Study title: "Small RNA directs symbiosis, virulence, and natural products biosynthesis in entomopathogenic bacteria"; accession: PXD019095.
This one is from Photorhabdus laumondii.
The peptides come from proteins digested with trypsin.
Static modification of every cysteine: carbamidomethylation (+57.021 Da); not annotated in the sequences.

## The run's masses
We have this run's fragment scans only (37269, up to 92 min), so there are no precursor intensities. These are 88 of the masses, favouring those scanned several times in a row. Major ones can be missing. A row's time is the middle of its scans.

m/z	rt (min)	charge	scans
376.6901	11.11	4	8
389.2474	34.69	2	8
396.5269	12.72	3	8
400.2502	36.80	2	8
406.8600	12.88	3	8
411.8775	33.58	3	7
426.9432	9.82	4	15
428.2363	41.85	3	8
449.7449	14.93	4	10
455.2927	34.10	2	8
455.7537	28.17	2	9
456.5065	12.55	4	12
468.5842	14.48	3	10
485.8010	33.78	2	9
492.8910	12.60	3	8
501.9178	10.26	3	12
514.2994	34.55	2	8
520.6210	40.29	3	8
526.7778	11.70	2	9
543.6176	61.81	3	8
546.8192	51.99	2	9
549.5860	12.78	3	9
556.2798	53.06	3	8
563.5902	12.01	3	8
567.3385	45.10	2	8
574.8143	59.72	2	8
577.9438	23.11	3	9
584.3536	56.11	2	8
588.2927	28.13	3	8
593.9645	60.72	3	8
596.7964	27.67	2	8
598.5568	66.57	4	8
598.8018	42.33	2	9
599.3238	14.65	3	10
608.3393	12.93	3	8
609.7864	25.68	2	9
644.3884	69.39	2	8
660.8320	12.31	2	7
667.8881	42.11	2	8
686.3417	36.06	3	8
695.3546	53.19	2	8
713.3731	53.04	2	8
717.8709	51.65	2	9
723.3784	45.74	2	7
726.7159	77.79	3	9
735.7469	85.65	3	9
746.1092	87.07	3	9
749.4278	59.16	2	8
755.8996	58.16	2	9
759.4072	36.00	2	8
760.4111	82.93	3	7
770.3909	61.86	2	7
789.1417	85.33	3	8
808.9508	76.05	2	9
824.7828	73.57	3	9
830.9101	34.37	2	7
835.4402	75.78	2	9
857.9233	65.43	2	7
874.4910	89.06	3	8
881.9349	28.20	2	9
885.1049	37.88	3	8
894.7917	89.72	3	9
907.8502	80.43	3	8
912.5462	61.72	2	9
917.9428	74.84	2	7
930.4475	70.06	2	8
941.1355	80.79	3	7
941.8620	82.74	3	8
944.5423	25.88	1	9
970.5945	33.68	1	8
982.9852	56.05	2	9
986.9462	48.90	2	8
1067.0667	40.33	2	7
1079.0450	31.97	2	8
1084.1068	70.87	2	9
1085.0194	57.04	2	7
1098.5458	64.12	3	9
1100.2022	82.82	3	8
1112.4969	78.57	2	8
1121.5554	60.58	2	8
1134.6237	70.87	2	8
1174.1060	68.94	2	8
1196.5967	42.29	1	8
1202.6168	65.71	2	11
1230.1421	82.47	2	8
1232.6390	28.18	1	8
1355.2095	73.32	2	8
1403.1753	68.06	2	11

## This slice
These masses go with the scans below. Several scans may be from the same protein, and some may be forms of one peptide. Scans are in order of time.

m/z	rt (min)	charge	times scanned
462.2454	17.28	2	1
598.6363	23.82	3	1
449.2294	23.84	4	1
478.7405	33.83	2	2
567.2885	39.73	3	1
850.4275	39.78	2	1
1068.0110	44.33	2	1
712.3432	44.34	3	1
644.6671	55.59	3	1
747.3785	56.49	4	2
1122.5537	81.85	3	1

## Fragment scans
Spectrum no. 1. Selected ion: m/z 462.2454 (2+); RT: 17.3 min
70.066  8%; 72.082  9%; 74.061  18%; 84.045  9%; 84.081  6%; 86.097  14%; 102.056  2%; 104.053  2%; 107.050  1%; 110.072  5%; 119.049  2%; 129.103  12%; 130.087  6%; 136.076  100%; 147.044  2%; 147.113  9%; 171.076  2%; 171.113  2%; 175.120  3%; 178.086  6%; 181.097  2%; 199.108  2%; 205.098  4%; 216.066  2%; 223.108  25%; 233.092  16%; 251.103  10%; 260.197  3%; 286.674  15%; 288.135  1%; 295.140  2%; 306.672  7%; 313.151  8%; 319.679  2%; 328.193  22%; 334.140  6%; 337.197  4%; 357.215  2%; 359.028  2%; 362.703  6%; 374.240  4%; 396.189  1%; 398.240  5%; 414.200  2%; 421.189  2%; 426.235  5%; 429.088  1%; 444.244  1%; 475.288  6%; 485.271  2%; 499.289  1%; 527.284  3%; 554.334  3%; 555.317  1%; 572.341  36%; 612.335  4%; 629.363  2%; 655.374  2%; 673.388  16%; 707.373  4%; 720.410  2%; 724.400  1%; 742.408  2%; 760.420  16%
Leading candidate: YSTPTNIK [99%]
Ion assignments: 70.066 -> immonium P | 74.061 -> immonium T | 84.081 -> immonium K-NH3 | 86.097 -> immonium L/I | 129.103 -> y_1-H2O | 130.087 -> y_1-NH3 | 136.076 -> immonium Y | 147.113 -> y_1 | 171.113 -> internal-TP-CO | 181.097 -> internal-TP-H2O | 199.108 -> internal-TP | 223.108 -> a_2 | 233.092 -> b_2-H2O | 251.103 -> b_2 | 260.197 -> y_2 | 286.674 -> y_5²⁺ | 295.140 -> internal-PTN-H2O | 313.151 -> internal-PTN | 328.193 -> y_6-H2O²⁺ | 334.140 -> b_3-H2O | 337.197 -> y_6²⁺ | 357.215 -> y_3-NH3 | 374.240 -> y_3 | 414.200 -> internal-TPTN | 426.235 -> internal-PTNI | 475.288 -> y_4 | 554.334 -> y_5-H2O | 555.317 -> y_5-NH3 | 572.341 -> y_5 | 655.374 -> y_6-H2O | 673.388 -> y_6 | 742.408 -> y_7-H2O | 760.420 -> y_7

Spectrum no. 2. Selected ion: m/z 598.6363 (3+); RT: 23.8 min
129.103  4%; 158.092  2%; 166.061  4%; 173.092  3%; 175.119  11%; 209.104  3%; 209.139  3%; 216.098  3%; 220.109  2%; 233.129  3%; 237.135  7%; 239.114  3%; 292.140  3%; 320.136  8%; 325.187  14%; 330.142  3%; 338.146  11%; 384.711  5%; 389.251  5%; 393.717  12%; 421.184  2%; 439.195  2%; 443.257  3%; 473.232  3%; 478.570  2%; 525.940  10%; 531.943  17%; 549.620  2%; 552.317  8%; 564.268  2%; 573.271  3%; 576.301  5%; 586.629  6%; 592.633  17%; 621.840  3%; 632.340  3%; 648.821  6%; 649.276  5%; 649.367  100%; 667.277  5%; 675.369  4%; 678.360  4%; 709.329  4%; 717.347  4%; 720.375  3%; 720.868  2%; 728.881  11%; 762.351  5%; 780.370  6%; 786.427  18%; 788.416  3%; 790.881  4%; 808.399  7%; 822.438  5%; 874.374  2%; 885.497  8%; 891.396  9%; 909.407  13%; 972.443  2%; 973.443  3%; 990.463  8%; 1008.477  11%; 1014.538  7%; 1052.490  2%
Leading candidate: EAHTNNLEVHPYTIR [99%]
Ion assignments: 158.092 -> y_1-NH3 | 173.092 -> a_2 | 175.119 -> y_1 | 209.104 -> internal-AH | 209.139 -> internal-VH-CO | 216.098 -> internal-TN | 237.135 -> internal-VH | 239.114 -> internal-HT | 320.136 -> b_3-H2O | 325.187 -> y_5²⁺ | 330.142 -> internal-TNN | 338.146 -> b_3 | 384.711 -> y_6-H2O²⁺ | 389.251 -> y_3 | 393.717 -> y_6²⁺ | 421.184 -> b_4-H2O | 439.195 -> b_4 | 531.943 -> y_13³⁺ | 552.317 -> y_4 | 564.268 -> b_10-H2O²⁺ | 573.271 -> b_10²⁺ | 592.633 -> prec-H2O³⁺ | 632.340 -> y_5-NH3 | 649.276 -> b_6-H2O | 649.367 -> y_5 | 667.277 -> b_6 | 678.360 -> y_11²⁺ | 720.375 -> y_12-NH3²⁺ | 720.868 -> y_12-NH3²⁺ 13C | 728.881 -> y_12²⁺ | 762.351 -> b_7-H2O | 780.370 -> b_7 | 786.427 -> y_6 | 885.497 -> y_7 | 891.396 -> b_8-H2O | 909.407 -> b_8 | 990.463 -> b_9-H2O | 1008.477 -> b_9 | 1014.538 -> y_8

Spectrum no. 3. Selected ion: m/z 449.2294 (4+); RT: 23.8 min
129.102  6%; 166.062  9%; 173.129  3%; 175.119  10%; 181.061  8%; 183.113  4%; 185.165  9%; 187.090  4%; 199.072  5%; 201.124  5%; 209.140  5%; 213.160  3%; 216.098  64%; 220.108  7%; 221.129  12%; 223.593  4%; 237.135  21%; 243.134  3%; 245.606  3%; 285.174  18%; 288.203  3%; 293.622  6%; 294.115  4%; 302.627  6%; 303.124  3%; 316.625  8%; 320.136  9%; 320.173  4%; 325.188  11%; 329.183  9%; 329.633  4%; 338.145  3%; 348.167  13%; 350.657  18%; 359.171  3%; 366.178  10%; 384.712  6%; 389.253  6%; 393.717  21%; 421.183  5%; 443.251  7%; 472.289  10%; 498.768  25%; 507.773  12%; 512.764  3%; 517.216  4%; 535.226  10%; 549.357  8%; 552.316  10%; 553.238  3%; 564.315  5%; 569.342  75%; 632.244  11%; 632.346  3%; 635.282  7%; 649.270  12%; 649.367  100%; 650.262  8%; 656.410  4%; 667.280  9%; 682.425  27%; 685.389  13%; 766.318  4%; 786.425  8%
The same neutral mass as scan 2, in a different charge state and at about the same time. Shared peaks include scan 2's b_6, y_1, y_3, y_4, y_5, y_5²⁺, y_6 and y_6²⁺.
Leading candidate: EAHTNNLEVHPYTIR [99%]
Ion assignments: 175.119 -> y_1 | 209.140 -> internal-VH-CO | 237.135 -> internal-VH | 243.134 -> internal-LE | 288.203 -> y_2 | 320.136 -> b_3-H2O | 325.188 -> y_5²⁺ | 338.145 -> b_3 | 348.167 -> internal-EVH-H2O | 366.178 -> internal-EVH | 384.712 -> y_6-H2O²⁺ | 389.253 -> y_3 | 393.717 -> y_6²⁺ | 421.183 -> b_4-H2O | 443.251 -> y_7²⁺ | 498.768 -> y_8-H2O²⁺ | 507.773 -> y_8²⁺ | 535.226 -> b_5-H2O | 552.316 -> y_4 | 553.238 -> b_5 | 564.315 -> y_9²⁺ | 632.346 -> y_5-NH3 | 649.270 -> b_6-H2O | 649.367 -> y_5 | 650.262 -> b_6-H2O 13C | 667.280 -> b_6 | 786.425 -> y_6
Probable second peptide in the scan: SQLPPLSR/2 at m/z 449.26, with 216.098 -> b_2 | 329.183 -> b_3 | 472.289 -> y_4 | 569.342 -> y_5 | 682.425 -> y_6

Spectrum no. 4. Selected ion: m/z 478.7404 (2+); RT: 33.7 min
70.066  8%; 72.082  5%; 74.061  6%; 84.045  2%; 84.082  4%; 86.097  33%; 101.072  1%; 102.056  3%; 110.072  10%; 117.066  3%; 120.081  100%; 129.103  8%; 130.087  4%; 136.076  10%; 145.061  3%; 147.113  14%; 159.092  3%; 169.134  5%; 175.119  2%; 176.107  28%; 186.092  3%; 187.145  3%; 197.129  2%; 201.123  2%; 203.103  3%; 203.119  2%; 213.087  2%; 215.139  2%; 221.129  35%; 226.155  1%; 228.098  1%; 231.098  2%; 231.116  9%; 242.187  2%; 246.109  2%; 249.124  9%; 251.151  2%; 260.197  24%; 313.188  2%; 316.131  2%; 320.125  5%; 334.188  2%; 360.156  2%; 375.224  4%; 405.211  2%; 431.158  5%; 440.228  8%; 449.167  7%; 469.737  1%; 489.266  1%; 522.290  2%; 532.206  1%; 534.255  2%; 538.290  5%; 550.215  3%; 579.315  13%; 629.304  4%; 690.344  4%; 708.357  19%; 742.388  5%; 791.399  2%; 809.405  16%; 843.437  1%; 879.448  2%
Leading candidate: FTEGFDIK [99%]
Ion assignments: 74.061 -> immonium T | 84.045 -> immonium E-H2O | 84.082 -> immonium K-NH3 | 86.097 -> immonium L/I | 102.056 -> immonium E | 120.081 -> immonium F | 129.103 -> y_1-H2O | 130.087 -> y_1-NH3 | 147.113 -> y_1 | 203.103 -> internal-TE-CO | 213.087 -> internal-TE-H2O | 221.129 -> a_2 | 231.098 -> internal-TE | 231.116 -> b_2-H2O | 242.187 -> y_2-H2O | 249.124 -> b_2 | 260.197 -> y_2 | 320.125 -> internal-GFD | 360.156 -> b_3-H2O | 375.224 -> y_3 | 449.167 -> internal-EGFD | 469.737 -> prec-H2O²⁺ | 522.290 -> y_4 | 579.315 -> y_5 | 690.344 -> y_6-H2O | 708.357 -> y_6 | 791.399 -> y_7-H2O | 809.405 -> y_7

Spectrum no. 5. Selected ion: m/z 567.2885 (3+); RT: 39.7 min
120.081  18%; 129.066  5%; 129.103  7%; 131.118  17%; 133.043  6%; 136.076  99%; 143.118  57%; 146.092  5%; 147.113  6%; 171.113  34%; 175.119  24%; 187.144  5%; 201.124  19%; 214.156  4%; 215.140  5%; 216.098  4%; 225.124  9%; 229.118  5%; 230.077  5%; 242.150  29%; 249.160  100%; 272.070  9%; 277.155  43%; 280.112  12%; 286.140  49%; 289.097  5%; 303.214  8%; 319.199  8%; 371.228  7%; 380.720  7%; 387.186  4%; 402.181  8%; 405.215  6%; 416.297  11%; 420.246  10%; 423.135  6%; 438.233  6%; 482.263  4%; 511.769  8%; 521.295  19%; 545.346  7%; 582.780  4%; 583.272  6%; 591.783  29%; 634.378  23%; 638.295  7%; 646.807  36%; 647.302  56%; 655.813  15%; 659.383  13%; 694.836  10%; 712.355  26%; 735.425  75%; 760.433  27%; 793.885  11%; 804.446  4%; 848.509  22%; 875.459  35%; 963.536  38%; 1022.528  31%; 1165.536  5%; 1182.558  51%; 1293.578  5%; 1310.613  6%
Leading candidate: IYLQCFDTNELKR [99%]
Ion assignments: 120.081 -> immonium F | 133.043 -> immonium C(cam) | 136.076 -> immonium Y | 175.119 -> y_1 | 214.156 -> internal-LQ-CO | 216.098 -> internal-TN | 242.150 -> internal-LQ | 249.160 -> a_2 | 277.155 -> b_2 | 289.097 -> internal-QC | 303.214 -> y_2 | 371.228 -> internal-ELK | 380.720 -> y_6²⁺ | 402.181 -> internal-LQC | 405.215 -> internal-YLQ | 416.297 -> y_3 | 423.135 -> internal-CFD | 438.233 -> y_7²⁺ | 511.769 -> y_8²⁺ | 545.346 -> y_4 | 582.780 -> y_9-H2O²⁺ | 583.272 -> y_9-NH3²⁺ | 591.783 -> y_9²⁺ | 646.807 -> y_10-H2O²⁺ | 647.302 -> y_10-NH3²⁺ | 655.813 -> y_10²⁺ | 659.383 -> y_5 | 712.355 -> y_11²⁺ | 760.433 -> y_6 | 793.885 -> y_12²⁺ | 875.459 -> y_7 | 1022.528 -> y_8 | 1165.536 -> y_9-NH3 | 1182.558 -> y_9 | 1310.613 -> y_10
Probable second peptide in the scan: GLDITITTTAK/2 at m/z 567.32, with 147.113 -> y_1 | 171.113 -> b_2 | 286.140 -> b_3 | 319.199 -> y_3 | 420.246 -> y_4 | 521.295 -> y_5 | 634.378 -> y_6 | 735.425 -> y_7 | 848.509 -> y_8 | 963.536 -> y_9

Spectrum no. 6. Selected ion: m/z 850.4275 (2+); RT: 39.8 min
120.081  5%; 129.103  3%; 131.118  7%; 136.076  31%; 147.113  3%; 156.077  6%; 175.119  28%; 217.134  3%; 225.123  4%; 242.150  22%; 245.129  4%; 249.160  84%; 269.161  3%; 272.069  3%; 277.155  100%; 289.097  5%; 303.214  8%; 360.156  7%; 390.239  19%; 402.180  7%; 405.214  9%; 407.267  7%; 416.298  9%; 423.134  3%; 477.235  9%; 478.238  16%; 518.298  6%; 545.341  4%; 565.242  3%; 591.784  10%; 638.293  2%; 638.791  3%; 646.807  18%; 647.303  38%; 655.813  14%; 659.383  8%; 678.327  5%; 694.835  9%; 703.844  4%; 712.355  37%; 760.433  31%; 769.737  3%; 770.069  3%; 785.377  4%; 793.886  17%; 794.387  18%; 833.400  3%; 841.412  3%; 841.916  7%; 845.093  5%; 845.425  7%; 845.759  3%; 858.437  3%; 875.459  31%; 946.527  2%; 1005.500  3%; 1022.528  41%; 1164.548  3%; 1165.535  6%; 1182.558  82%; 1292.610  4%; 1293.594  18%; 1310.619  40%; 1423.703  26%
Same neutral mass as scan 5, at another charge and at about the same time. Shared peaks include that scan's y_7, y_8, y_9, y_9²⁺, y_10, y_10²⁺, y_11²⁺ and y_12²⁺.
Leading candidate: IYLQCFDTNELKR [99%]
Ion assignments: 120.081 -> immonium F | 136.076 -> immonium Y | 175.119 -> y_1 | 242.150 -> internal-LQ | 249.160 -> a_2 | 277.155 -> b_2 | 289.097 -> internal-QC | 303.214 -> y_2 | 390.239 -> b_3 | 402.180 -> internal-LQC | 405.214 -> internal-YLQ | 416.298 -> y_3 | 423.134 -> internal-CFD | 518.298 -> b_4 | 545.341 -> y_4 | 565.242 -> internal-YLQC | 591.784 -> y_9²⁺ | 646.807 -> y_10-H2O²⁺ | 647.303 -> y_10-NH3²⁺ | 655.813 -> y_10²⁺ | 659.383 -> y_5 | 678.327 -> b_5 | 703.844 -> y_11-NH3²⁺ | 712.355 -> y_11²⁺ | 760.433 -> y_6 | 785.377 -> y_12-NH3²⁺ | 793.886 -> y_12²⁺ | 794.387 -> y_12²⁺ 13C | 841.916 -> prec-NH3²⁺ | 858.437 -> y_7-NH3 | 875.459 -> y_7 | 1005.500 -> y_8-NH3 | 1022.528 -> y_8 | 1164.548 -> y_9-H2O | 1165.535 -> y_9-NH3 | 1182.558 -> y_9 | 1292.610 -> y_10-H2O | 1293.594 -> y_10-NH3 | 1310.619 -> y_10 | 1423.703 -> y_11

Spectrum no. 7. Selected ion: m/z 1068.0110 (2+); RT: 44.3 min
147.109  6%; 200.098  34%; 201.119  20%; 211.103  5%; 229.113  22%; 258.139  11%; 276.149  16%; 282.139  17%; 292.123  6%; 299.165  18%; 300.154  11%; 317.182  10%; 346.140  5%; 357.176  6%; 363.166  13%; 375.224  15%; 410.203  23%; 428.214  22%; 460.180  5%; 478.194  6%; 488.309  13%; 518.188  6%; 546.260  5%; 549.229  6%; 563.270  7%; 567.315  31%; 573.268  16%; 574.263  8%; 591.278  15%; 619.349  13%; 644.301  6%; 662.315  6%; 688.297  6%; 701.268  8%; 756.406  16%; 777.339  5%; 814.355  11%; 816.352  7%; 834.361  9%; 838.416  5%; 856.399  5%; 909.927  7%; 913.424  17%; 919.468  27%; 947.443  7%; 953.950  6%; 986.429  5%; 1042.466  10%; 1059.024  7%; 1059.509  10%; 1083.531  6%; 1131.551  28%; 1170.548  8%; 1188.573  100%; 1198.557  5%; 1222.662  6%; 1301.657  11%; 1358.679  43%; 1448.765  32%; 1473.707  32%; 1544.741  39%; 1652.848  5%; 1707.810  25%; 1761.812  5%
Leading candidate: EVAQYADGIGPDYHMLVEK [99%]
Ion assignments: 300.154 -> b_3 | 363.166 -> internal-AQY | 375.224 -> y_3 | 410.203 -> b_4-H2O | 428.214 -> b_4 | 478.194 -> internal-QYAD | 488.309 -> y_4 | 573.268 -> b_5-H2O | 574.263 -> b_5-H2O 13C | 591.278 -> b_5 | 619.349 -> y_5 | 644.301 -> b_6-H2O | 662.315 -> b_6 | 756.406 -> y_6 | 777.339 -> b_7 | 816.352 -> b_8-H2O | 834.361 -> b_8 | 909.927 -> y_16-NH3²⁺ | 919.468 -> y_7 | 947.443 -> b_9 | 953.950 -> y_17²⁺ | 1131.551 -> y_9 | 1188.573 -> y_10 | 1301.657 -> y_11 | 1358.679 -> y_12 | 1473.707 -> y_13 | 1544.741 -> y_14 | 1707.810 -> y_15
Probable second peptide in the scan: AVGEMAEPSPVSEALTPPPEK/2 at m/z 1068.53, with 357.176 -> b_4 | 567.315 -> y_5 | 688.297 -> b_7 | 1448.765 -> y_14

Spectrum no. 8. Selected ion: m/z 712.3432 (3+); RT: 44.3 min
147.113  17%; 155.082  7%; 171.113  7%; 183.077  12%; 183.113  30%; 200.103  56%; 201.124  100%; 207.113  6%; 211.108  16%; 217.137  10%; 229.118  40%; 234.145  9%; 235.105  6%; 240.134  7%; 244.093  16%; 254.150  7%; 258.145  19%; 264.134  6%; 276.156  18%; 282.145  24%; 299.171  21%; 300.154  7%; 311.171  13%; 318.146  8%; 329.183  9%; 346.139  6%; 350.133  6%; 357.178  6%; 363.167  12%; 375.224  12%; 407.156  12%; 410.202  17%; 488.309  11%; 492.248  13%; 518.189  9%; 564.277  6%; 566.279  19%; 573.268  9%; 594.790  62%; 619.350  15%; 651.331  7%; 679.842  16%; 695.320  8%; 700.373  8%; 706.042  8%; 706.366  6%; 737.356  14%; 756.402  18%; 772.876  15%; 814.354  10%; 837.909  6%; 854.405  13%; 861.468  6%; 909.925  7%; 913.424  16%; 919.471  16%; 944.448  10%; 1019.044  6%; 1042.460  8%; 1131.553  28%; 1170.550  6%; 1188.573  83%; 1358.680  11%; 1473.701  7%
Same neutral mass as scan 7, at another charge and at about the same time. The peaks in common include scan 7's y_4, y_5, y_6, y_7, y_9, y_10, y_12 and y_13.
Leading candidate: EVAQYADGIGPDYHMLVEK [99%]
Ion assignments: 147.113 -> y_1 | 155.082 -> internal-GP | 171.113 -> internal-VA | 200.103 -> internal-AQ | 201.124 -> a_2 | 207.113 -> internal-YA-CO | 211.108 -> b_2-H2O | 229.118 -> b_2 | 235.105 -> internal-YA | 244.093 -> internal-ADG | 258.145 -> y_2-H2O | 276.156 -> y_2 | 282.145 -> b_3-H2O | 299.171 -> internal-VAQ | 300.154 -> b_3 | 350.133 -> internal-YAD | 357.178 -> internal-ADGI | 363.167 -> internal-AQY | 375.224 -> y_3 | 407.156 -> internal-YADG | 410.202 -> b_4-H2O | 488.309 -> y_4 | 566.279 -> y_9²⁺ | 573.268 -> b_5-H2O | 594.790 -> y_10²⁺ | 619.350 -> y_5 | 651.331 -> y_11²⁺ | 679.842 -> y_12²⁺ | 737.356 -> y_13²⁺ | 756.402 -> y_6 | 772.876 -> y_14²⁺ | 854.405 -> y_15²⁺ | 909.925 -> y_16-NH3²⁺ | 919.471 -> y_7 | 1131.553 -> y_9 | 1188.573 -> y_10 | 1358.680 -> y_12 | 1473.701 -> y_13

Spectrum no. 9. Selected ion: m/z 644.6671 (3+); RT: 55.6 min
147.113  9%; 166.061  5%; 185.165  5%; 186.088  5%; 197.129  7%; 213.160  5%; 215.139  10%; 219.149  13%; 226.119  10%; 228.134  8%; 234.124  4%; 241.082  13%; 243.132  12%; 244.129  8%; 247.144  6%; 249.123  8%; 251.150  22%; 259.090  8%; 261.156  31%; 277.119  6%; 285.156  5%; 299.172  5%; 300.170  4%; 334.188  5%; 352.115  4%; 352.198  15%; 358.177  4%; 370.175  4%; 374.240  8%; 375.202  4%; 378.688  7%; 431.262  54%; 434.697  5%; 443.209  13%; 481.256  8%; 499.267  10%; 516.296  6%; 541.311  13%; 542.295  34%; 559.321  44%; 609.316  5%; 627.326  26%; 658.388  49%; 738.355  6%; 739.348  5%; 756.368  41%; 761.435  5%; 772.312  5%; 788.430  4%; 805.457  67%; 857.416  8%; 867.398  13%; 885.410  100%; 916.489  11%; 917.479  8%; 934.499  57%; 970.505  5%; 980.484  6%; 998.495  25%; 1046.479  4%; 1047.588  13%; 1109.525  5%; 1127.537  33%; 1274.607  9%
Leading candidate: IHTFQEEIEFVQGLNK [98%]
Ion assignments: 147.113 -> y_1 | 186.088 -> internal-QG | 215.139 -> internal-EI-CO | 219.149 -> internal-FV-CO | 228.134 -> internal-VQ | 241.082 -> internal-EE-H2O | 243.132 -> internal-EI | 244.129 -> y_2-NH3 | 247.144 -> internal-FV | 249.123 -> internal-TF | 251.150 -> b_2 | 259.090 -> internal-EE | 261.156 -> y_2 | 277.119 -> internal-EF | 285.156 -> internal-VQG | 299.172 -> internal-QGL | 334.188 -> b_3-H2O | 352.198 -> b_3 | 370.175 -> b_6-NH3²⁺ | 374.240 -> y_3 | 375.202 -> internal-FVQ | 378.688 -> b_6²⁺ | 431.262 -> y_4 | 434.697 -> b_7-NH3²⁺ | 443.209 -> b_7²⁺ | 481.256 -> b_4-H2O | 499.267 -> b_4 | 542.295 -> y_5-NH3 | 559.321 -> y_5 | 609.316 -> b_5-H2O | 627.326 -> b_5 | 658.388 -> y_6 | 738.355 -> b_6-H2O | 739.348 -> b_6-NH3 | 756.368 -> b_6 | 788.430 -> y_7-NH3 | 805.457 -> y_7 | 857.416 -> a_7 | 867.398 -> b_7-H2O | 885.410 -> b_7 | 916.489 -> y_8-H2O | 917.479 -> y_8-NH3 | 934.499 -> y_8 | 970.505 -> a_8 | 980.484 -> b_8-H2O | 998.495 -> b_8 | 1047.588 -> y_9 | 1109.525 -> b_9-H2O | 1127.537 -> b_9 | 1274.607 -> b_10

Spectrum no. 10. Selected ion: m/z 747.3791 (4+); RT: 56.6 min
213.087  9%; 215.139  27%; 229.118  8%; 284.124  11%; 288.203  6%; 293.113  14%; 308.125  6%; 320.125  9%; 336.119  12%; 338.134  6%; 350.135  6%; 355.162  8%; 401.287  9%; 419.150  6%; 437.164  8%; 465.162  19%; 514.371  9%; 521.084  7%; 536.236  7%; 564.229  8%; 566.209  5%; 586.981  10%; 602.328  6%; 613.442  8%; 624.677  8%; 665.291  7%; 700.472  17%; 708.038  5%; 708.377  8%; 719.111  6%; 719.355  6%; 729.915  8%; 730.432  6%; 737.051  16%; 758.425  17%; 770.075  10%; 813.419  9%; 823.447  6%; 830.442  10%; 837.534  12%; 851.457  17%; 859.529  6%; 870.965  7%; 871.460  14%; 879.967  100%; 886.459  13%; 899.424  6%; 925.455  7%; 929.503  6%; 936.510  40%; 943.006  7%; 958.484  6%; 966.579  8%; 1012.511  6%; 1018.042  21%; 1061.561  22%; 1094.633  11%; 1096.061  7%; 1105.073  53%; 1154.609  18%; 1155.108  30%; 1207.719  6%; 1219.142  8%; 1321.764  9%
Leading candidate: no confident match

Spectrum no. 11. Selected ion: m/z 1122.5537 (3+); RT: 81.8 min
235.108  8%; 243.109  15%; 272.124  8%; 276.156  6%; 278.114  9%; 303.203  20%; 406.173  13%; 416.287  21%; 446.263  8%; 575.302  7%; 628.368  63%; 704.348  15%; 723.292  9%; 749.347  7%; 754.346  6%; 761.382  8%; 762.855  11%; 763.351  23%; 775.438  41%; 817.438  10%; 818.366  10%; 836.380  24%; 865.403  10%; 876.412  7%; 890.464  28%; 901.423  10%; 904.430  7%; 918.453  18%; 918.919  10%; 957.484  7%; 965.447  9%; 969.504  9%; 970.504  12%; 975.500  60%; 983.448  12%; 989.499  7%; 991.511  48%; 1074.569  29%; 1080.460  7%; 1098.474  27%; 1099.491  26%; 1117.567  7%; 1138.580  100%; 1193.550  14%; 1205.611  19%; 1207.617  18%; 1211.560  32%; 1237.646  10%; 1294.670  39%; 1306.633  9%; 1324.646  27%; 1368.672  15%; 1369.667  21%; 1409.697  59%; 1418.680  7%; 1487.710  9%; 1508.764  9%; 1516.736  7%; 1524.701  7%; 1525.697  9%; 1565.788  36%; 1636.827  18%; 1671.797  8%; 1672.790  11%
Leading candidate: YATSGDQLFDIIYNQAGVDGVFTDFPDLGVK [90%]
Ion assignments: 235.108 -> b_2 | 243.109 -> internal-NQ | 272.124 -> internal-GVD | 278.114 -> internal-YN | 303.203 -> y_3 | 406.173 -> internal-YNQ | 416.287 -> y_4 | 628.368 -> y_6 | 723.292 -> b_7 | 775.438 -> y_7 | 818.366 -> b_8-H2O | 836.380 -> b_8 | 890.464 -> y_8 | 965.447 -> b_9-H2O | 983.448 -> b_9 | 991.511 -> y_9 | 1080.460 -> b_10-H2O | 1098.474 -> b_10 | 1099.491 -> b_10 13C | 1138.580 -> y_10 | 1193.550 -> b_11-H2O | 1211.560 -> b_11 | 1237.646 -> y_11 | 1294.670 -> y_12 | 1306.633 -> b_12-H2O | 1324.646 -> b_12 | 1409.697 -> y_13 | 1487.710 -> b_13 | 1508.764 -> y_14 | 1565.788 -> y_15 | 1636.827 -> y_16

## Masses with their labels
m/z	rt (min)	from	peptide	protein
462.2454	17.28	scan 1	YSTPTNIK	glpQ
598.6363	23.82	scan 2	EAHTNNLEVHPYTIR	glpQ
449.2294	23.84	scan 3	EAHTNNLEVHPYTIR	glpQ
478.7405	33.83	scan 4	FTEGFDIK	glpQ
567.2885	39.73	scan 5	IYLQCFDTNELKR	glpQ
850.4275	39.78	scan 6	IYLQCFDTNELKR	glpQ
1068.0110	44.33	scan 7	EVAQYADGIGPDYHMLVEK	glpQ
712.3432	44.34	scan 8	EVAQYADGIGPDYHMLVEK	glpQ
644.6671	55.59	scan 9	IHTFQEEIEFVQGLNK	glpQ
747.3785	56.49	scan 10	not assigned	-
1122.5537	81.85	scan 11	YATSGDQLFDIIYNQAGVDGVFTDFPDLGVK	glpQ

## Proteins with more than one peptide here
- Scans 1, 2, 3, 4, 5, 6, 7, 8, 9 and 11: 7 peptides of glycerophosphodiester phosphodiesterase (glpQ, A0A6L9JQF9). These scans cover residues 113-120, 141-156, 201-213, 265-291, 298-312 and 319-349 of its 358 residues.